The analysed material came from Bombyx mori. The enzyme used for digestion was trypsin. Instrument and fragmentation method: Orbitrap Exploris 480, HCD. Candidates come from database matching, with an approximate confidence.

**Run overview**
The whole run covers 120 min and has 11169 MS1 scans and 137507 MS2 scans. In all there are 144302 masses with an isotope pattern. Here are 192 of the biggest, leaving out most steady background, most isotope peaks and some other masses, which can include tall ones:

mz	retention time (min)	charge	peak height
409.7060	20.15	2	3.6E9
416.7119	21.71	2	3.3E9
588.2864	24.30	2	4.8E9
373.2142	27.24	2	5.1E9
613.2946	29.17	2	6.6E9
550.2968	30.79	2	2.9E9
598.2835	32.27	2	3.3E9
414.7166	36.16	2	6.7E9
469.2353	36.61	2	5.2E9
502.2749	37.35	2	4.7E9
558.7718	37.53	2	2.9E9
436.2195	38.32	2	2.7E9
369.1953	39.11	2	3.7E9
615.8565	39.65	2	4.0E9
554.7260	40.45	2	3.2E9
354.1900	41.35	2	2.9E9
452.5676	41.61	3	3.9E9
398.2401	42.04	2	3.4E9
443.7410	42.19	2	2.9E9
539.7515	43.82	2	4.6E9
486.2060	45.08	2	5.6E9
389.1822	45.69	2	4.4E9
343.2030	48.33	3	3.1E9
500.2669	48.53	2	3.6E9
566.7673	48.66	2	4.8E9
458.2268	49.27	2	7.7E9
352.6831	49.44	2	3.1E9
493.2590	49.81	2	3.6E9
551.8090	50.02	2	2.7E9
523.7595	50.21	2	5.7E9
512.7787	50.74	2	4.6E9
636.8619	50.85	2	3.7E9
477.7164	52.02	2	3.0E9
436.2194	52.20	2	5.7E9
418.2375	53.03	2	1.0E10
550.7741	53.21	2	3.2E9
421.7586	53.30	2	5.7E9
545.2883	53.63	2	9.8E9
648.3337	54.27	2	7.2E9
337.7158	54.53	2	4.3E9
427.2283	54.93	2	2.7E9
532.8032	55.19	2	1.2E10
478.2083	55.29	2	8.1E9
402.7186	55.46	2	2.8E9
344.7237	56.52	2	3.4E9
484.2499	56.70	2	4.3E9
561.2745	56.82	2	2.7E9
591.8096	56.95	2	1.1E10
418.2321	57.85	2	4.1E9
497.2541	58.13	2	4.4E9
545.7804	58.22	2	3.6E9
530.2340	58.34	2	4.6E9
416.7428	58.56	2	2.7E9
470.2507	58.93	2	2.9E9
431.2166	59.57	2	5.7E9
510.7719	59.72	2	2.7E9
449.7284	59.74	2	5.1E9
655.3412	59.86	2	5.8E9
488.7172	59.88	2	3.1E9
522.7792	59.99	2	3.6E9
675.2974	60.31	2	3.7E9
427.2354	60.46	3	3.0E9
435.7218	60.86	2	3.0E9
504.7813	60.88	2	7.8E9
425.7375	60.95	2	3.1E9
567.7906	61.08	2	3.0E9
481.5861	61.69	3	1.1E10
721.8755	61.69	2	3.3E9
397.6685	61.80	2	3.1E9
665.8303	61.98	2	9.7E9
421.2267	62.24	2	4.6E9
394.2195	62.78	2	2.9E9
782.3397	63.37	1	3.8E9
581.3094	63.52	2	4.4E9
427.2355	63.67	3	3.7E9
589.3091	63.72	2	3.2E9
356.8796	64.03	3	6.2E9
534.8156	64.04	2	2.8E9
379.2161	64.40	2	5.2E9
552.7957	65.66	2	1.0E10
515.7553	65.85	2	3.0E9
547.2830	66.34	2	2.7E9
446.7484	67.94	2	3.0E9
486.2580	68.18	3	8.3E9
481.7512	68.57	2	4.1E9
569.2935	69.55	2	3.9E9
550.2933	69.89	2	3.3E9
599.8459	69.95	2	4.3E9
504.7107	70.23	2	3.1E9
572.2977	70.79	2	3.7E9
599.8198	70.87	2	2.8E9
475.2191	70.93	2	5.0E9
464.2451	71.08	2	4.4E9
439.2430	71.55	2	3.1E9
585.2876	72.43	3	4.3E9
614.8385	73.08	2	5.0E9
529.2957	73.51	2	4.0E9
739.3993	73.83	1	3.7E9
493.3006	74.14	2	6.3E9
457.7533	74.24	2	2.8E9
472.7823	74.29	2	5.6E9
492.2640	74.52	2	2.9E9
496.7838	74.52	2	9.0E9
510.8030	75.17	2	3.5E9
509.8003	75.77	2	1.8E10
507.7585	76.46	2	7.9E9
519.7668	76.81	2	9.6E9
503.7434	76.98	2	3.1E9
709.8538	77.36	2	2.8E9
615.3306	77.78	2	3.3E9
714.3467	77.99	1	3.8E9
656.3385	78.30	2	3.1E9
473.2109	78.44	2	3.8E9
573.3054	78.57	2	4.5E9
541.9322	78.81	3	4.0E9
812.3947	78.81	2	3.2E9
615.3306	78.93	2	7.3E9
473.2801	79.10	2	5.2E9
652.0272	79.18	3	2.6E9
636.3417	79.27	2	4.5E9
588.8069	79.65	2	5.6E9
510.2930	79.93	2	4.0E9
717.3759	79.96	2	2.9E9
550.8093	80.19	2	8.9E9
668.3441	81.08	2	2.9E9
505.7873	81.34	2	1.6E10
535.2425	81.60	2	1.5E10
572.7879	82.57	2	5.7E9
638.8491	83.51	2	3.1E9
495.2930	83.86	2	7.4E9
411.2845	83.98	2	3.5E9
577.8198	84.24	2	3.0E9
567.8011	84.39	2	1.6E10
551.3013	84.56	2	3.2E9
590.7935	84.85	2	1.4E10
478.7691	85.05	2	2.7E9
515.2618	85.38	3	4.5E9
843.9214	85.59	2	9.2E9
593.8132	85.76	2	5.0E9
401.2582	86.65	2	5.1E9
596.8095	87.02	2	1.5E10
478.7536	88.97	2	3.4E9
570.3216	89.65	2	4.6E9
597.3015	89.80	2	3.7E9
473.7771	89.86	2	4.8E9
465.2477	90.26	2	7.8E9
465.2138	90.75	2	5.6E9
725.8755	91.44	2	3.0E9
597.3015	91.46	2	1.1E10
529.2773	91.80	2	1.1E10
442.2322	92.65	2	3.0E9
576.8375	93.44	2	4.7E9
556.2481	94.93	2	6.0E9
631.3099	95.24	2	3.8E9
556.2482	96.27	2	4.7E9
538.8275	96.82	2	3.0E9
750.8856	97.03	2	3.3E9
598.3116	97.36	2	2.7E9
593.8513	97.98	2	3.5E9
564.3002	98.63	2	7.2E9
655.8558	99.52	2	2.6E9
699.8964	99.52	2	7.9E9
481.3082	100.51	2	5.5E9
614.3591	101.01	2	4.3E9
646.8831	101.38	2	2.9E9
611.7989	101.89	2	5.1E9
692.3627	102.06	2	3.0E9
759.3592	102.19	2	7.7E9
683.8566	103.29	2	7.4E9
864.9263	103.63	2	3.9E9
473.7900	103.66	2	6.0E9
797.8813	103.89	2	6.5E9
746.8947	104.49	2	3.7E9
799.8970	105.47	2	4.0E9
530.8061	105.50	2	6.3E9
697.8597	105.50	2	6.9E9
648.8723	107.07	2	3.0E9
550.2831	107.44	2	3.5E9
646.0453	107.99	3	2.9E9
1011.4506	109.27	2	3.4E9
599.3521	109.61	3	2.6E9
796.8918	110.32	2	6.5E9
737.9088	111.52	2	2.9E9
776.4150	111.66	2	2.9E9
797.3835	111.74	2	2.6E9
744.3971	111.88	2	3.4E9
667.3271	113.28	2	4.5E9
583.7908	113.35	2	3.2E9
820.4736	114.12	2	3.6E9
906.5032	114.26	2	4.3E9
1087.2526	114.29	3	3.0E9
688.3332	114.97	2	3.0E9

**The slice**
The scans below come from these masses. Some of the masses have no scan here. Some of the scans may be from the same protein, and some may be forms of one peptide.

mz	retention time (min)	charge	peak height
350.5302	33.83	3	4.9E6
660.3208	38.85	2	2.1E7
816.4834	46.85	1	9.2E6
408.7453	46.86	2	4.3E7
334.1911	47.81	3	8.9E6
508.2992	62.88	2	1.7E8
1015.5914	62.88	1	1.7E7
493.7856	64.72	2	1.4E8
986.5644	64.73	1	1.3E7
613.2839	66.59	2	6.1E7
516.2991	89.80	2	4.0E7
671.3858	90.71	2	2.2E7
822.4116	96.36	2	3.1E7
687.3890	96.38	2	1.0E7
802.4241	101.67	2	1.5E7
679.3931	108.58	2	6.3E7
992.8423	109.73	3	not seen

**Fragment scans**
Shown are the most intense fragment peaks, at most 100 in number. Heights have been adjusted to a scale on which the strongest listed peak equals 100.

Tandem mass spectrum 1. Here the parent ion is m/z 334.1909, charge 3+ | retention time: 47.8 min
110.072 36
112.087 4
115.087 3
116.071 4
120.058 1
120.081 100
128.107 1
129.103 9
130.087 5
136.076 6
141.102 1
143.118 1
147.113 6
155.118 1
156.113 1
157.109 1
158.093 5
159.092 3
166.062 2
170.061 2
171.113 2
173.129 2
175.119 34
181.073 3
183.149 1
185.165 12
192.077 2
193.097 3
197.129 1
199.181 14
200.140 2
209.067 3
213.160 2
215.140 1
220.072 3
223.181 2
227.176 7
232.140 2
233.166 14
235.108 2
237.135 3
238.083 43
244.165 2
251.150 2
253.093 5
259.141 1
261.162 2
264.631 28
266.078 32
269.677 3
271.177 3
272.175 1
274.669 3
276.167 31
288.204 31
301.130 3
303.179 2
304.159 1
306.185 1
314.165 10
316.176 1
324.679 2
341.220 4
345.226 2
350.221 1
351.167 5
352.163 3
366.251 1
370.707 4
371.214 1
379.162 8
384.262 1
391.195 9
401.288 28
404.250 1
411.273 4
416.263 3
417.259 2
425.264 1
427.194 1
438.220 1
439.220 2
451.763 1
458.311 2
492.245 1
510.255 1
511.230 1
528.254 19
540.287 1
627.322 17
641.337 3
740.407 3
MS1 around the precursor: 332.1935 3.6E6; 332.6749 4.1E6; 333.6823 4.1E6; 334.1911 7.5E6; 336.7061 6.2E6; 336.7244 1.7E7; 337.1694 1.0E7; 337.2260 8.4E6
Call: FIIVHDTR
How sure: 99%
Alternative assignments: n/a
Fragment annotation:
110.07	imm(H)
112.09	imm(R-NH3)
120.08	imm(F)
157.11	y1-H2O
158.09	y1-NH3
175.12	y1
185.17	internal-IV-CO
199.18	internal-II-CO
213.16	internal-IV
227.18	internal-II
233.17	a2
237.14	internal-VH
253.09	internal-HD
259.14	y2-NH3
261.16	b2
264.63	y4^2+
276.17	y2
314.17	y5^2+
350.22	internal-IVH
352.16	internal-VHD
370.71	y6^2+
391.20	y3
511.23	y4-NH3
528.25	y4
627.32	y5
740.41	y6

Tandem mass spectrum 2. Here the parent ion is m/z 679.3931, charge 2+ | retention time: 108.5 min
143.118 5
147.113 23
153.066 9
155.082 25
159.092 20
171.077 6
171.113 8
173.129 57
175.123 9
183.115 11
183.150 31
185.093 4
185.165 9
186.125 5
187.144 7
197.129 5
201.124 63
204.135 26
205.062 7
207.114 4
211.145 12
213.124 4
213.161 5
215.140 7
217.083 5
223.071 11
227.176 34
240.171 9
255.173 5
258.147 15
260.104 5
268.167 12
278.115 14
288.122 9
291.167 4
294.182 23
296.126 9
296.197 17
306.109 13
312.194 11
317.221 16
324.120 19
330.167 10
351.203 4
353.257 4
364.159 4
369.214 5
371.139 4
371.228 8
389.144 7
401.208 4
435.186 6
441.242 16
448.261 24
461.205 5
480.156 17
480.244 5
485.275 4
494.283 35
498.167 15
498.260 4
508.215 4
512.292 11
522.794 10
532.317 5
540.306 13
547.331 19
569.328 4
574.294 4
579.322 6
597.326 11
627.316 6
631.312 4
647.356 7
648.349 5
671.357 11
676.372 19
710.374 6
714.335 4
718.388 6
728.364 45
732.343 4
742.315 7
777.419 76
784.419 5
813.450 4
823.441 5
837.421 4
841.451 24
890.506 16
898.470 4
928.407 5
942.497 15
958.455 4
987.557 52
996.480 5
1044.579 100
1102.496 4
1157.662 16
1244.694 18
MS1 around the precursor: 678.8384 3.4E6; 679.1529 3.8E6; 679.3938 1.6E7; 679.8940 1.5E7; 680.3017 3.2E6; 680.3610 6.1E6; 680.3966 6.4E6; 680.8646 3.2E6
Call: ISIGPITEVMLGK
How sure: 99%
Alternative assignments: n/a
Fragment annotation:
143.12	internal-IG-CO
147.11	y1
155.08	internal-GP
171.11	internal-IG
173.13	a2
183.12	b2-H2O
183.15	internal-PI-CO
186.13	y2-H2O
187.14	internal-IT-CO
197.13	internal-IT-H2O
201.12	b2
204.14	y2
211.15	internal-PI
215.14	internal-IT
258.15	internal-SIG
268.17	internal-IGP
294.18	internal-PIT-H2O
296.20	b3-H2O
312.19	internal-PIT
317.22	y3
330.17	internal-TEV
369.21	internal-GPIT
371.23	b4
448.26	y4
461.21	internal-TEVM
485.28	y9-H2O^2+
494.28	y9^2+
522.79	y10^2+
540.31	internal-PITEV
547.33	y5
676.37	y6
777.42	y7
890.51	y8
987.56	y9
1044.58	y10
1157.66	y11
1244.69	y12

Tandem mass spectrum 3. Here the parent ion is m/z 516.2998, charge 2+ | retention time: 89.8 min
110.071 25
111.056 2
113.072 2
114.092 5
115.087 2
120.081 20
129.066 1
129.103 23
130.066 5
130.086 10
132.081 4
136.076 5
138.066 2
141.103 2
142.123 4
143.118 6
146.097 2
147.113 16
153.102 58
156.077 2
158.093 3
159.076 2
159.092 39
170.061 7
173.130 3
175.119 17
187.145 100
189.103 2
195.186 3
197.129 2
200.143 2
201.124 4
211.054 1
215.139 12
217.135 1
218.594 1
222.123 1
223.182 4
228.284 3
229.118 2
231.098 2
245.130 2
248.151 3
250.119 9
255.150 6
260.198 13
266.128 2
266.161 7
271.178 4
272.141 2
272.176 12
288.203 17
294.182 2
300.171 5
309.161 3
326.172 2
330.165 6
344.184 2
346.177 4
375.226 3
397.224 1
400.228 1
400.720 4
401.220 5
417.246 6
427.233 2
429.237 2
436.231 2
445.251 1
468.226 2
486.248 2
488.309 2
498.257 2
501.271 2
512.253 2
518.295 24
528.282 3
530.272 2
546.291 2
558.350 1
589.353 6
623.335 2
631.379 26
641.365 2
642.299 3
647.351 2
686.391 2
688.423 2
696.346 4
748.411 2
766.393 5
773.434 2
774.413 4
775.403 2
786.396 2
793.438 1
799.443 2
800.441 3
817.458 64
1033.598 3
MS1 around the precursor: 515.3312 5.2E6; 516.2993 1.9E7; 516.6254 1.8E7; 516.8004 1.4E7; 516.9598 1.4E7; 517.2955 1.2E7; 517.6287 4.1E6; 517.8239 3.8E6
Call: TIWLTEIR
How sure: 99%
Alternative assignments: n/a
Fragment annotation:
158.09	y1-NH3
159.09	imm(W)
175.12	y1
187.15	a2
197.13	b2-H2O
215.14	b2
231.10	internal-TE
271.18	y2-NH3
272.18	internal-IW-CO
288.20	y2
300.17	internal-IW
326.17	internal-LTE-H2O
344.18	internal-LTE
400.23	y6-H2O^2+
400.72	y6-NH3^2+
401.22	b3
417.25	y3
501.27	y4-NH3
518.30	y4
631.38	y5
799.44	y6-H2O
817.46	y6

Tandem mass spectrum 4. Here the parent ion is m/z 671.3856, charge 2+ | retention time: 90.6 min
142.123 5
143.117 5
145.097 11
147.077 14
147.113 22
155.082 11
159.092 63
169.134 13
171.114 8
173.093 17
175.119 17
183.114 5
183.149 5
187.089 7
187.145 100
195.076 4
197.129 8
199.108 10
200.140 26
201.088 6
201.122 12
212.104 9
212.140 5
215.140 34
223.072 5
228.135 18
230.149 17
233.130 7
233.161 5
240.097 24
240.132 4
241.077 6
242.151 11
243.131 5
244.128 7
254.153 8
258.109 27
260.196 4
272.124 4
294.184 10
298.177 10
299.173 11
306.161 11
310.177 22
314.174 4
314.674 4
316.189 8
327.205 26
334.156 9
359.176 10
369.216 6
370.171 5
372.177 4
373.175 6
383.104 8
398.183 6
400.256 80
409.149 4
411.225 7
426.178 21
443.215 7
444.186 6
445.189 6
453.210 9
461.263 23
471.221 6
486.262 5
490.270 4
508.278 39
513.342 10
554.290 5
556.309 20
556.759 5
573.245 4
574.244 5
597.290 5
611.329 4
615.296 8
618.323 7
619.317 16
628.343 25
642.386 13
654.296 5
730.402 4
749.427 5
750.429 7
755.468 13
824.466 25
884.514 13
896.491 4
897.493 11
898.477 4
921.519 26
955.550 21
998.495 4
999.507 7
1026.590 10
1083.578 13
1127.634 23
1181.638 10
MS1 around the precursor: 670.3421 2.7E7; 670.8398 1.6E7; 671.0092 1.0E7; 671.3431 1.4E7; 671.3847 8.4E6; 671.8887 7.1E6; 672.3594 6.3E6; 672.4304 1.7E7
Call: TITAAEIEIPGVK
How sure: 99%
Alternative assignments: n/a
Fragment annotation:
147.11	y1
187.15	a2
197.13	b2-H2O
215.14	b2
244.13	internal-TAA
254.15	internal-PGV
272.12	internal-AAE
298.18	b3-H2O
314.17	internal-AEI
316.19	b3
369.22	b4-H2O
372.18	internal-EIE
373.18	internal-TAAE
400.26	y4
443.22	internal-AEIE
513.34	y5
642.39	y6
755.47	y7
884.51	y8
955.55	y9
1026.59	y10
1127.63	y11
Likely also present: NLMPGTNTPYPPVPENIR, 3+, precursor 670.68. Ions: y1 175.12, b2 228.14, b3 359.18, y5 628.34, y7 824.47, y8 921.52, y10 1181.64

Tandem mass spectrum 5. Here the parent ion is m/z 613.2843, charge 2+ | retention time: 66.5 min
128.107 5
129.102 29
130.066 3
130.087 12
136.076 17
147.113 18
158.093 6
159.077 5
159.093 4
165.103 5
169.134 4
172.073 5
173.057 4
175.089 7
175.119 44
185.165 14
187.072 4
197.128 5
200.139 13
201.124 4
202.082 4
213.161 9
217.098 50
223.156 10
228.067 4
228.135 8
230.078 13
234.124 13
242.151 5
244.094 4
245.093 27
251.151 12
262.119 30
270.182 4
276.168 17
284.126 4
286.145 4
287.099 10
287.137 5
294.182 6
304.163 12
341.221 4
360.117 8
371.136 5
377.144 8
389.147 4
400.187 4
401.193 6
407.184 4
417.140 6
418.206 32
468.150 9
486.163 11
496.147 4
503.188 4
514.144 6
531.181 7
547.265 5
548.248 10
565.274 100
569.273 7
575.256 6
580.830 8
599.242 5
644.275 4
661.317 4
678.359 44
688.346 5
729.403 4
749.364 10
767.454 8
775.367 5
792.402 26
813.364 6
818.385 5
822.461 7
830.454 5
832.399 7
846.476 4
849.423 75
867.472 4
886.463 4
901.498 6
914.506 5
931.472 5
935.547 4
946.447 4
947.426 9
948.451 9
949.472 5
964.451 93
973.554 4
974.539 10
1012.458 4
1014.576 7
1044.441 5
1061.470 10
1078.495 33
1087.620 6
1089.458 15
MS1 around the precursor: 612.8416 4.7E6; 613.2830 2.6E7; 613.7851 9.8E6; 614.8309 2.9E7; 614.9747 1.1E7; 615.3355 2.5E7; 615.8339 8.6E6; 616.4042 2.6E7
Call: FNDGNIFNER
How sure: 99%
Alternative assignments: n/a
Fragment annotation:
158.09	y1-NH3
172.07	internal-GN
173.06	internal-DG
175.12	y1
200.14	internal-NI-CO
202.08	internal-ND-CO
228.14	internal-NI
230.08	internal-ND
234.12	a2
244.09	internal-NE
245.09	b2-NH3
262.12	b2
287.10	internal-NDG
287.14	y2-NH3
304.16	y2
360.12	b3-NH3
377.14	b3
400.19	internal-DGNI
417.14	b4-NH3
418.21	y3
531.18	b5-NH3
547.27	y4-H2O
548.25	y4-NH3
565.27	y4
644.28	b6-NH3
678.36	y5
792.40	y6
832.40	y7-NH3
849.42	y7
946.45	y8-H2O
947.43	y8-NH3
964.45	y8
1061.47	y9-NH3
1078.50	y9

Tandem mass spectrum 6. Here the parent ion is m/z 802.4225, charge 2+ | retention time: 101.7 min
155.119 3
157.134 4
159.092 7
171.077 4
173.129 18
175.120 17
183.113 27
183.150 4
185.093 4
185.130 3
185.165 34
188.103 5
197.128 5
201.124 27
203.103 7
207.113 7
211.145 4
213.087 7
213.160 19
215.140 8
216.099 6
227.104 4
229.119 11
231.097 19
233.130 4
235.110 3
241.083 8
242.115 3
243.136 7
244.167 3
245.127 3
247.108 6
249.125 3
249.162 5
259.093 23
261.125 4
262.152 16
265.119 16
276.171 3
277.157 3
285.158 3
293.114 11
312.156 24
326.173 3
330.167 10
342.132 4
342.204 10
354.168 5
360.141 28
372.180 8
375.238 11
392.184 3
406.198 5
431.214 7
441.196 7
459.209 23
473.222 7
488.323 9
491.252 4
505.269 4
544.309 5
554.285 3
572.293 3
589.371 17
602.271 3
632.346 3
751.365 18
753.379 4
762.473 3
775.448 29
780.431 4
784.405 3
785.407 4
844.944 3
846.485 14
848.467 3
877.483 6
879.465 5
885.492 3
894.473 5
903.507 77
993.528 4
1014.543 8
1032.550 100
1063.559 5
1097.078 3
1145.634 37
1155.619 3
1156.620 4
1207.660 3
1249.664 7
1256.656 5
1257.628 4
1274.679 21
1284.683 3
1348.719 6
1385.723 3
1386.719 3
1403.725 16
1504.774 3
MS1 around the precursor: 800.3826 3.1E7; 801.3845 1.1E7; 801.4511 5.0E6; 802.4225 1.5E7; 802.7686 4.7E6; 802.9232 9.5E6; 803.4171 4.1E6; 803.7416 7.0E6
Call: VTEEIEGAWTLISR
How sure: 99%
Alternative assignments: n/a
Fragment annotation:
159.09	imm(W)
173.13	a2
175.12	y1
183.11	b2-H2O
197.13	internal-TL-H2O
201.12	b2
203.10	internal-TE-CO
213.09	internal-TE-H2O
215.14	internal-TL
231.10	internal-TE
241.08	internal-EE-H2O
243.14	internal-EI
245.13	y2-NH3
259.09	internal-EE
262.15	y2
312.16	b3-H2O
330.17	b3
342.13	internal-TEE-H2O
354.17	internal-EEI-H2O
360.14	internal-TEE
372.18	internal-EEI
375.24	y3
431.21	a4
441.20	b4-H2O
459.21	b4
473.22	internal-TEEI
488.32	y4
554.29	b5-H2O
572.29	b5
589.37	y5
775.45	y6
846.49	y7
885.49	y8-H2O
903.51	y8
1014.54	y9-H2O
1032.55	y9
1145.63	y10
1256.66	y11-H2O
1274.68	y11
1385.72	y12-H2O
1386.72	y12-H2O isotope
1403.73	y12
1504.77	y13

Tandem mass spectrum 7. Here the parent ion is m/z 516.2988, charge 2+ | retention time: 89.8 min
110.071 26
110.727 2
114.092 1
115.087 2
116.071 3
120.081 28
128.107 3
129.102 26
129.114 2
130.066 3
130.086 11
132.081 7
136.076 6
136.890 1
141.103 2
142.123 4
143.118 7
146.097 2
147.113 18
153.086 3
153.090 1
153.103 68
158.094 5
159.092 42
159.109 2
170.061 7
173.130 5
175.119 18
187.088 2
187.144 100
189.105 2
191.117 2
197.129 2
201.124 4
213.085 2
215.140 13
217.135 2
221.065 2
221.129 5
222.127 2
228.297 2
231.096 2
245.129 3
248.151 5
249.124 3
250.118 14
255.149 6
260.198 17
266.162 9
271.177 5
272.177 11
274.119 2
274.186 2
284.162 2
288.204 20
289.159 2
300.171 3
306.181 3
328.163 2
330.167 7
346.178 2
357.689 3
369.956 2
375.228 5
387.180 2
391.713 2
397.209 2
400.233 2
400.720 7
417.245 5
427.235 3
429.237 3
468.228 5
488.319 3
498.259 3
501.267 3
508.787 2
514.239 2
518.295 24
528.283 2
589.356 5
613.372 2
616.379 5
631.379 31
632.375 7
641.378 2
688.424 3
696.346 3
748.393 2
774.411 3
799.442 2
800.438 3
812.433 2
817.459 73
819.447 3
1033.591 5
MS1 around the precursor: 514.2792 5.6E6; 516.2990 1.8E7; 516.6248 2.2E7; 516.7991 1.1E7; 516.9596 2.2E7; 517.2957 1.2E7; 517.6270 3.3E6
Same precursor as scan 3 and at about the same time. Recurring here: that scan's b2, y1, y2, y3, y4, y5 and y6.
Call: TIWLTEIR
How sure: 99%
Alternative assignments: n/a
Fragment annotation:
129.11	imm(R)
158.09	y1-NH3
159.09	imm(W)
175.12	y1
187.14	a2
197.13	b2-H2O
215.14	b2
271.18	y2-NH3
272.18	internal-IW-CO
288.20	y2
300.17	internal-IW
400.72	y6-NH3^2+
417.25	y3
501.27	y4-NH3
518.30	y4
613.37	y5-H2O
631.38	y5
799.44	y6-H2O
800.44	y6-NH3
817.46	y6

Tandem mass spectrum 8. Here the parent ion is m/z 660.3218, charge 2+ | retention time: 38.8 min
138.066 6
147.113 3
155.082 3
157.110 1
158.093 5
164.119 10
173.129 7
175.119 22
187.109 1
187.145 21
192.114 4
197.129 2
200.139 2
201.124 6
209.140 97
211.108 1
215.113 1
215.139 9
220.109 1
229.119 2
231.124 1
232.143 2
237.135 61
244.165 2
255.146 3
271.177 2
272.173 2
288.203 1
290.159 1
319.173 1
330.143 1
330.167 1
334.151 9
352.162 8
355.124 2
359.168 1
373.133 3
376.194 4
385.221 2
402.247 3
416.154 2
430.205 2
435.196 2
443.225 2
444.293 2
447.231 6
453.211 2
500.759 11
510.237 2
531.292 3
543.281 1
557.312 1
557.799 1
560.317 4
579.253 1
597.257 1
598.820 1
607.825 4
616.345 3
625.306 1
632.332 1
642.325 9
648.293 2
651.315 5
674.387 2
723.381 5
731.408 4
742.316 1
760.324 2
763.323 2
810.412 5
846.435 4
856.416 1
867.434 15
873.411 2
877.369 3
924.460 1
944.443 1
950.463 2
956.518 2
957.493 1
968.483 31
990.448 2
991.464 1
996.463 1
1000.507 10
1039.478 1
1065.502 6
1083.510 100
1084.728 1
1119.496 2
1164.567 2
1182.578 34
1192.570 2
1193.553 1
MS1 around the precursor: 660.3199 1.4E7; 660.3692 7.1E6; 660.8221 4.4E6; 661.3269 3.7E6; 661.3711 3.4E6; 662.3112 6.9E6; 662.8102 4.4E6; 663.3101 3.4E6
Call: HVDTGSYLAGSGR
How sure: 99%
Alternative assignments: n/a
Fragment annotation:
157.11	y1-H2O
158.09	y1-NH3
175.12	y1
209.14	a2
215.11	y2-NH3
232.14	y2
237.14	b2
319.17	y3
334.15	b3-H2O
352.16	b3
359.17	y4-NH3
376.19	y4
430.21	y5-NH3
435.20	b4-H2O
447.23	y5
453.21	b4
510.24	b5
560.32	y6
579.25	b6-H2O
651.32	prec-H2O^2+
723.38	y7
742.32	b7-H2O
760.32	b7
810.41	y8
867.43	y9
873.41	b8
944.44	b9
950.46	y10-H2O
968.48	y10
1065.50	y11-H2O
1083.51	y11
1164.57	y12-H2O
1182.58	y12

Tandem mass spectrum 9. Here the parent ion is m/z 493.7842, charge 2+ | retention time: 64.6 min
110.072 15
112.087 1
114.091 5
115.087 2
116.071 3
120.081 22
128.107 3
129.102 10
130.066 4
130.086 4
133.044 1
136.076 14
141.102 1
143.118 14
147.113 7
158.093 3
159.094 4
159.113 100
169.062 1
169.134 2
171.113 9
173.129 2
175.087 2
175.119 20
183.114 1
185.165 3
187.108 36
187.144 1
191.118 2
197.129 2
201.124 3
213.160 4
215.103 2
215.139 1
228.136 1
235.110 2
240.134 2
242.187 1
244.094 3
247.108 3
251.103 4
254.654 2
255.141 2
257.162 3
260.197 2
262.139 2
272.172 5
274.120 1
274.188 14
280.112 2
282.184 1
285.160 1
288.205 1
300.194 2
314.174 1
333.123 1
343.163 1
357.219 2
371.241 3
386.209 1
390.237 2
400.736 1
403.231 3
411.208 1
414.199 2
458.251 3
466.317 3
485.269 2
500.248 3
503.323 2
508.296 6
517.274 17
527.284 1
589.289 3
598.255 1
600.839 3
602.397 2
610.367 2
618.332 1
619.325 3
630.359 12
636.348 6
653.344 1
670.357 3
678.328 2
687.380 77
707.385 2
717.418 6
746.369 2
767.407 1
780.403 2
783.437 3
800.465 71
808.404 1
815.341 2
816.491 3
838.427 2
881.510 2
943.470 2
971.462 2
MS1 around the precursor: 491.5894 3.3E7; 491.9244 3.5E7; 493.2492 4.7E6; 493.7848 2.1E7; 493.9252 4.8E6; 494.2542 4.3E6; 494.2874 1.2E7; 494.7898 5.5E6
Call: SVLGLNEVR
How sure: 99%
Alternative assignments: n/a
Fragment annotation:
112.09	imm(R-NH3)
143.12	internal-LG-CO
158.09	y1-NH3
159.11	a2
171.11	internal-LG
175.12	y1
185.17	internal-VL-CO
187.11	b2
213.16	internal-VL
228.14	internal-LN
244.09	internal-NE
257.16	y2-NH3
274.19	y2
282.18	b3-H2O
300.19	b3
343.16	internal-NEV
386.21	y3-NH3
400.74	y7^2+
403.23	y3
414.20	internal-GLNE
485.27	prec-NH3^2+
500.25	y4-NH3
517.27	y4
630.36	y5
670.36	y6-NH3
687.38	y6
783.44	y7-NH3
800.47	y7

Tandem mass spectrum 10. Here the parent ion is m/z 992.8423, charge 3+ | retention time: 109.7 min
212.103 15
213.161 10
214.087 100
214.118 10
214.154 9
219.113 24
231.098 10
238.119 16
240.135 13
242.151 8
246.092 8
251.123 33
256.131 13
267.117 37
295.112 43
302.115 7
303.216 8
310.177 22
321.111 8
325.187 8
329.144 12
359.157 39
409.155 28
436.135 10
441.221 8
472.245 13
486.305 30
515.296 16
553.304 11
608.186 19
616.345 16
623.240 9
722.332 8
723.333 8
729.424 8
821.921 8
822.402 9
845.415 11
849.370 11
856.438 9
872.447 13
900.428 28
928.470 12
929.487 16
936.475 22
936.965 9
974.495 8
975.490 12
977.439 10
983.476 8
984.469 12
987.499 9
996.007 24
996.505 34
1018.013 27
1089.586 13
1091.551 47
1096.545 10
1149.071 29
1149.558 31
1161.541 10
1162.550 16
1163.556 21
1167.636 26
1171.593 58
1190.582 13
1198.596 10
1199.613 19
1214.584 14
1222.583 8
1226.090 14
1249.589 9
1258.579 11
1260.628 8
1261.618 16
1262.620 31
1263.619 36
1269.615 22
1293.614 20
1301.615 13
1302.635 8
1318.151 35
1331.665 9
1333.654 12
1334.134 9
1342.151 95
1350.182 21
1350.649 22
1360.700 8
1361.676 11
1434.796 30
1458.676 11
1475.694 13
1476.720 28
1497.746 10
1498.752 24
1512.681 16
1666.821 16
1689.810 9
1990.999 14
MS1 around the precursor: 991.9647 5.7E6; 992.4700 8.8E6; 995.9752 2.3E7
Call: TEQIVDVSLPNIGYDEIC(cam)TVITPDRK via the M+1 peak
How sure: 90%
Alternative assignments: n/a
Fragment annotation:
231.10	b2
303.22	y2
359.16	b3
472.25	b4
515.30	y4
553.30	b5-H2O
616.35	y5
729.42	y6
872.45	b8
987.50	y17-NH3^2+
996.01	y17^2+
996.51	y17^2+ isotope
1089.59	y9
1666.82	y14
1991.00	y17

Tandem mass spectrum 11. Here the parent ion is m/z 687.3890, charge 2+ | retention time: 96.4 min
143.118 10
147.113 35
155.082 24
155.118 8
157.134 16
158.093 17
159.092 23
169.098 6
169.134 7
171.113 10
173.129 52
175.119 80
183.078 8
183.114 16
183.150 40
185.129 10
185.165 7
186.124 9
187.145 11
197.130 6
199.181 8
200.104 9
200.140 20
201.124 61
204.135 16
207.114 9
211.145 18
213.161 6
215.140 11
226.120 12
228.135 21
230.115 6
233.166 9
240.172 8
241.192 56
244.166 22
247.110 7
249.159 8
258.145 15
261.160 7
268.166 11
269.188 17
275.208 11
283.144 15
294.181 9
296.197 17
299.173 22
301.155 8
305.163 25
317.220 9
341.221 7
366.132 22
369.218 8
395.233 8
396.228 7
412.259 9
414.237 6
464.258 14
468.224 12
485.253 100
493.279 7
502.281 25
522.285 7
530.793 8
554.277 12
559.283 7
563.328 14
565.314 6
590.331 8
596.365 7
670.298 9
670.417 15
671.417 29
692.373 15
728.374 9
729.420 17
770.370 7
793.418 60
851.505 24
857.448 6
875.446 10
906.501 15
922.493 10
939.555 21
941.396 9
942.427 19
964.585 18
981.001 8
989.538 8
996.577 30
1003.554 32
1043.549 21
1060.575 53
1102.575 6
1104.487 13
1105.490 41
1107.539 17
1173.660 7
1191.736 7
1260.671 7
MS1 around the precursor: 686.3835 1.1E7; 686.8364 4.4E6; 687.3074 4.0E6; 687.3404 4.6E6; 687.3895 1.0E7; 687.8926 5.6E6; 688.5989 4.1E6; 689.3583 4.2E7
Compared with scan 2, the neutral mass is about 15.99 Da heavier. Recurring here: that scan's b2, y1, y2 and y3. Moved by the same mass: scan 2's y4 to 464.26, y5 to 563.33, y6 to 692.37, y7 to 793.42, y8 to 906.50.
Call: ISIGPITEVM(ox)LGK
How sure: 99%
Alternative assignments: n/a
Fragment annotation:
147.11	y1
173.13	a2
183.11	b2-H2O
186.12	y2-H2O
201.12	b2
204.14	y2
258.15	internal-SIG
268.17	internal-IGP
296.20	b3-H2O
317.22	y3
464.26	y4
493.28	y9-H2O^2+
502.28	y9^2+
530.79	y10^2+
563.33	y5
692.37	y6
729.42	y7-CH4SO
793.42	y7
906.50	y8
939.56	y9-CH4SO
996.58	y10-CH4SO
1003.55	y9
1043.55	y10-NH3
1060.58	y10
1173.66	y11

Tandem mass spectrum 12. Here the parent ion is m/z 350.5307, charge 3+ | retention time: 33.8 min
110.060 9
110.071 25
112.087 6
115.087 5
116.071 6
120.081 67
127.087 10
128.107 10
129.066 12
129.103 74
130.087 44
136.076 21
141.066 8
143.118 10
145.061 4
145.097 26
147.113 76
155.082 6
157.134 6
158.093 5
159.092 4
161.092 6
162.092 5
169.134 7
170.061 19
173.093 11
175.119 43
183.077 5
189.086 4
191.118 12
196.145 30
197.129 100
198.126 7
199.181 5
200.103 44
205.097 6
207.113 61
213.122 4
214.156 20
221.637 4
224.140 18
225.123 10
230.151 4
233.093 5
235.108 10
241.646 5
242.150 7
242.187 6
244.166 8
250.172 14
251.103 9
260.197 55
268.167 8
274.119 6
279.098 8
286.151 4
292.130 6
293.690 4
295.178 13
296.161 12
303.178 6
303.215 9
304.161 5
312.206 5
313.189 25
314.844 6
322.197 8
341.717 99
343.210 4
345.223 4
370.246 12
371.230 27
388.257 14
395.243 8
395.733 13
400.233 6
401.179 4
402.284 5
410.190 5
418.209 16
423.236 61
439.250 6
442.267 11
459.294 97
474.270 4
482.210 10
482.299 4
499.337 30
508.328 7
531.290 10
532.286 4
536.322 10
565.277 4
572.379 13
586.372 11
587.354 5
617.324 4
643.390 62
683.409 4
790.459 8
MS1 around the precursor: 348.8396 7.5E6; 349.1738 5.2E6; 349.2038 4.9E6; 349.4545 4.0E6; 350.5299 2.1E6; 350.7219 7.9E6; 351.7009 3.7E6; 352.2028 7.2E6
Call: ATSFGSPVKR
How sure: 99%
Alternative assignments: n/a
Fragment annotation:
112.09	imm(R-NH3)
120.08	imm(F)
145.10	a2
155.08	b2-H2O
158.09	y1-NH3
173.09	b2
175.12	y1
250.17	y4^2+
274.12	internal-SFG-H2O
292.13	internal-SFG
293.69	y5^2+
303.22	y2
322.20	y6^2+
395.73	y7^2+
402.28	y3
439.25	y8^2+
499.34	y4
586.37	y5
643.39	y6
790.46	y7

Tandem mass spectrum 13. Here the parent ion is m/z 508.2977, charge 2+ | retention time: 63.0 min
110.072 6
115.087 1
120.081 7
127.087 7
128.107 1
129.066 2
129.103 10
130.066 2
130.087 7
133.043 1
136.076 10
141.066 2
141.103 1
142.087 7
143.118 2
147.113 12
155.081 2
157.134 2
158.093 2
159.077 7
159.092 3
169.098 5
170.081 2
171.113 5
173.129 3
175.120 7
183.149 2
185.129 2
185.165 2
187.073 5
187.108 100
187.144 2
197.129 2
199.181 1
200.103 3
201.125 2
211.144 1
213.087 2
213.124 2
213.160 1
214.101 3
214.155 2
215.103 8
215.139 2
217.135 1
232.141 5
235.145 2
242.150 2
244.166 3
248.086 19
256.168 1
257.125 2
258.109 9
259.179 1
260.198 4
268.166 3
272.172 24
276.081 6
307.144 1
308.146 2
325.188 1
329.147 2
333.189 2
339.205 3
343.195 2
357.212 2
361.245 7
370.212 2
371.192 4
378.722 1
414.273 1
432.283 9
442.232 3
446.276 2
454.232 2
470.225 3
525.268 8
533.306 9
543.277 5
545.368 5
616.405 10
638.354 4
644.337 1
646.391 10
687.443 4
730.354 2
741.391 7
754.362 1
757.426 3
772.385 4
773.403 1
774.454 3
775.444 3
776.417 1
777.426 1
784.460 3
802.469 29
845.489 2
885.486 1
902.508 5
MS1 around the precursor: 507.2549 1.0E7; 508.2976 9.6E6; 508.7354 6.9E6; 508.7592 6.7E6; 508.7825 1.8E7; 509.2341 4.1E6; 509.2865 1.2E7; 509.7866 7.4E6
Call: LGAQLSLTGR
How sure: 90%
Alternative assignments: n/a
Fragment annotation:
143.12	a2
158.09	y1-NH3
171.11	b2
175.12	y1
214.16	a3
232.14	y2
242.15	b3
333.19	y3
370.21	b4
378.72	y7-H2O^2+
446.28	y4
533.31	y5
646.39	y6
757.43	y7-NH3
774.45	y7
784.46	b8
845.49	y8
885.49	y9-NH3
902.51	y9

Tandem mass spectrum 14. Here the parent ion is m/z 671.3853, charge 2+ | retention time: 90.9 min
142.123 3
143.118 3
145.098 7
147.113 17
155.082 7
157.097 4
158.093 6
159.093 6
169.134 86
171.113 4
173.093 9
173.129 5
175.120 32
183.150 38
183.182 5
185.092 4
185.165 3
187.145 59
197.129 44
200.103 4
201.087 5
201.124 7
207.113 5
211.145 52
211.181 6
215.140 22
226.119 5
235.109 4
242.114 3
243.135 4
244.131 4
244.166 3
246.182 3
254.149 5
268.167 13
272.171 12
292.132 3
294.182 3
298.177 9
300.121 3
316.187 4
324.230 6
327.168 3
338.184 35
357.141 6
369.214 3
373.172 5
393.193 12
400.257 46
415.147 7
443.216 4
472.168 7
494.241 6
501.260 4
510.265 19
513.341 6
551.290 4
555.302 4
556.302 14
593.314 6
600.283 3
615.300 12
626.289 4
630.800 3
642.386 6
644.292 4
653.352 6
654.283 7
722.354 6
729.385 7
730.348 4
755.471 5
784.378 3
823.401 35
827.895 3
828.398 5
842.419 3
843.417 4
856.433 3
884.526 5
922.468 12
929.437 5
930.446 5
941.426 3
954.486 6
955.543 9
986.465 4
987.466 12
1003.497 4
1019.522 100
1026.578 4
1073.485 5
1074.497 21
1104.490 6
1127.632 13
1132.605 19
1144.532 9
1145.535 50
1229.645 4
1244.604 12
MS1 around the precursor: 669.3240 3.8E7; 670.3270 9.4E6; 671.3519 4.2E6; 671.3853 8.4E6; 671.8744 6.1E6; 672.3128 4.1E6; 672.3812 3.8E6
The same precursor as scan 4 and at about the same time. Shared peaks include scan 4's y1, y4, y5, y6, y7, y9, y10 and y11.
Call: TITAAEIEIPGVK
How sure: 99%
Alternative assignments: n/a
Fragment annotation:
147.11	y1
187.15	a2
197.13	b2-H2O
215.14	b2
226.12	internal-TAA-H2O
244.13	internal-TAA
246.18	y2
254.15	internal-PGV
268.17	internal-IPG
298.18	b3-H2O
316.19	b3
369.21	b4-H2O
373.17	internal-TAAE
400.26	y4
443.22	internal-AEIE
513.34	y5
642.39	y6
755.47	y7
955.54	y9
1026.58	y10
1127.63	y11

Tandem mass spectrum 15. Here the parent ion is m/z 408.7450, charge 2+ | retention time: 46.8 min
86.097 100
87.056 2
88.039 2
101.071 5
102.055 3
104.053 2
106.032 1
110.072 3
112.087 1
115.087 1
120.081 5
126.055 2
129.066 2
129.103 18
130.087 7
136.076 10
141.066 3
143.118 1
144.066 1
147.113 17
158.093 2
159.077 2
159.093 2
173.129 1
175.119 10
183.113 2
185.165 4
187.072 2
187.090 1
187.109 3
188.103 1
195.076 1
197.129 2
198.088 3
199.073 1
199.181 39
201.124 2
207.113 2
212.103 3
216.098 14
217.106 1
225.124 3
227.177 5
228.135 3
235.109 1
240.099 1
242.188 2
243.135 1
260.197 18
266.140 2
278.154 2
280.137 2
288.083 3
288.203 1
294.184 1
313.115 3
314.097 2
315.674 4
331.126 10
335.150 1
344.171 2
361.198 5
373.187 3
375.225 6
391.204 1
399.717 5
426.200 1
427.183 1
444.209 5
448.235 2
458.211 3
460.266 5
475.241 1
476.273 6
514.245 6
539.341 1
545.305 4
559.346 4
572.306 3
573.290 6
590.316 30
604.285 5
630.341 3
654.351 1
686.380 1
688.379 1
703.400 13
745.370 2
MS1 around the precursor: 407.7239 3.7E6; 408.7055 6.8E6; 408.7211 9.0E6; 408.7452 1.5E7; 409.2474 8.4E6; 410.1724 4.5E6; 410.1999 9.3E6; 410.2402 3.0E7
Call: LINTDLK
How sure: 99%
Alternative assignments: n/a
Fragment annotation:
86.10	imm(L/I)
87.06	imm(N)
88.04	imm(D)
129.10	y1-H2O
130.09	y1-NH3
147.11	y1
188.10	internal-NT-CO
198.09	internal-NT-H2O
199.18	a2
216.10	internal-NT
227.18	b2
228.14	internal-IN
242.19	y2-H2O
260.20	y2
313.12	internal-NTD-H2O
331.13	internal-NTD
375.23	y3
444.21	internal-INTD
476.27	y4
572.31	y5-H2O
573.29	y5-NH3
590.32	y5
686.38	y6-NH3
703.40	y6

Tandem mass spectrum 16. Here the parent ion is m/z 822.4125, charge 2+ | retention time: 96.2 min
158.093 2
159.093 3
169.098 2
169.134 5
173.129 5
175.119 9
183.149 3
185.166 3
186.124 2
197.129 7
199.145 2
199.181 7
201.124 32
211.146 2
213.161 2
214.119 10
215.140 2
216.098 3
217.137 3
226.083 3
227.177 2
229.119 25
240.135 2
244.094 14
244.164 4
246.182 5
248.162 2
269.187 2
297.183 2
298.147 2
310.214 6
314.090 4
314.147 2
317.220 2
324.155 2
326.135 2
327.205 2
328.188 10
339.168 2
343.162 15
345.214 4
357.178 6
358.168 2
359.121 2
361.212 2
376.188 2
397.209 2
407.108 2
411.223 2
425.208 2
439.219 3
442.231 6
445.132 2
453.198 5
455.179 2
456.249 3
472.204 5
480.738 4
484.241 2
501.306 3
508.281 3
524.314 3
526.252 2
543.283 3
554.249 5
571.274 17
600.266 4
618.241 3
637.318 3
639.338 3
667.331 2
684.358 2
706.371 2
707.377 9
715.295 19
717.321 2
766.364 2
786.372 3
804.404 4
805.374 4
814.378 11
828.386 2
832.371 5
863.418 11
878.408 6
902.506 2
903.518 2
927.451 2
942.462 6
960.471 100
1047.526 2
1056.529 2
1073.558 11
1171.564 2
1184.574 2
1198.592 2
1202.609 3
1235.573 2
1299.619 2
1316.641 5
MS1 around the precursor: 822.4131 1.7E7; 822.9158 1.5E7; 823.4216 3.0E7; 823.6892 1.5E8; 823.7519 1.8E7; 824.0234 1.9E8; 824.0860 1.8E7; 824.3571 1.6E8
Call: DIVNELPPEEFDVK
How sure: 99%
Alternative assignments: n/a
Fragment annotation:
183.15	internal-LP-CO
185.17	internal-IV-CO
186.12	internal-VN-CO
201.12	a2
211.15	internal-LP
213.16	internal-IV
214.12	internal-VN
216.10	internal-NE-CO
226.08	internal-NE-H2O
229.12	b2
244.09	internal-NE
246.18	y2
324.16	internal-PPE
327.21	internal-IVN
328.19	b3
339.17	internal-NEL-H2O
343.16	internal-VNE
357.18	internal-NEL
361.21	y3
425.21	b4-NH3
442.23	b4
453.20	internal-PPEE
456.25	internal-IVNE
480.74	y8^2+
508.28	y4
543.28	a5
554.25	b5-NH3
571.27	b5
600.27	internal-PPEEF
618.24	internal-PEEFD
637.32	y5
667.33	b6-NH3
684.36	b6
715.30	internal-PPEEFD
766.36	y6
863.42	y7
942.46	y8-H2O
960.47	y8
1056.53	y9-NH3
1073.56	y9
1202.61	y10
1299.62	y11-NH3
1316.64	y11

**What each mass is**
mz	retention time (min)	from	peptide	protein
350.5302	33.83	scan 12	ATSFGSPVKR	Ig-like domain-containing protein (A0A8R2LVD1)
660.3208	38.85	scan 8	HVDTGSYLAGSGR	Stromal cell-derived factor 2 (Q2F5L6)
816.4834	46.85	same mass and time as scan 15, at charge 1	LINTDLK	Stromal cell-derived factor 2 (Q2F5L6)
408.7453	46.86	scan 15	LINTDLK	Stromal cell-derived factor 2 (Q2F5L6)
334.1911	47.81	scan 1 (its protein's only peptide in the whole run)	FIIVHDTR	Trafficking protein particle complex subunit 2 (A0A8R2GAI1) (rests on one peptide)
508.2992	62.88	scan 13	LGAQLSLTGR	Short-chain dehydrogenease/reductase (Q2F652)
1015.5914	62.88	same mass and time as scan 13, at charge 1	LGAQLSLTGR	Short-chain dehydrogenease/reductase (Q2F652)
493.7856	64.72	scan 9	SVLGLNEVR	Ig-like domain-containing protein (A0A8R2LVD1)
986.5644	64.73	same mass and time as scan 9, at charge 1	SVLGLNEVR	Ig-like domain-containing protein (A0A8R2LVD1)
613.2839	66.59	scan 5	FNDGNIFNER	Ig-like domain-containing protein (A0A8R2LVD1)
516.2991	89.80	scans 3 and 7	TIWLTEIR	Ig-like domain-containing protein (A0A8R2LVD1)
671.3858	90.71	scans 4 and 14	TITAAEIEIPGVK	Ig-like domain-containing protein (A0A8R2LVD1)
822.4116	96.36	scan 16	DIVNELPPEEFDVK	Ig-like domain-containing protein (A0A8R2LVD1)
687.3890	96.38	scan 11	ISIGPITEVM(ox)LGK	Ig-like domain-containing protein (A0A8R2LVD1)
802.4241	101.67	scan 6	VTEEIEGAWTLISR	Ig-like domain-containing protein (A0A8R2LVD1)
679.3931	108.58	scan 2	ISIGPITEVMLGK	Ig-like domain-containing protein (A0A8R2LVD1)
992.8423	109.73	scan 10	TEQIVDVSLPNIGYDEIC(cam)TVITPDRK via the M+1 peak	Ig-like domain-containing protein (A0A8R2LVD1)

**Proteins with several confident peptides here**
- Scans 2, 3, 4, 5, 6, 7, 9, 10, 11, 12, 14 and 16: 9 peptides of Ig-like domain-containing protein (A0A8R2LVD1). These scans cover residues 20-33, 87-110, 156-163, 168-206, 347-355, 438-450 and 457-466 of its 738 residues.
- Scans 8 and 15: 2 peptides of Stromal cell-derived factor 2 (692974, Q2F5L6). These scans cover residues 42-48 and 163-175 of its 224 residues.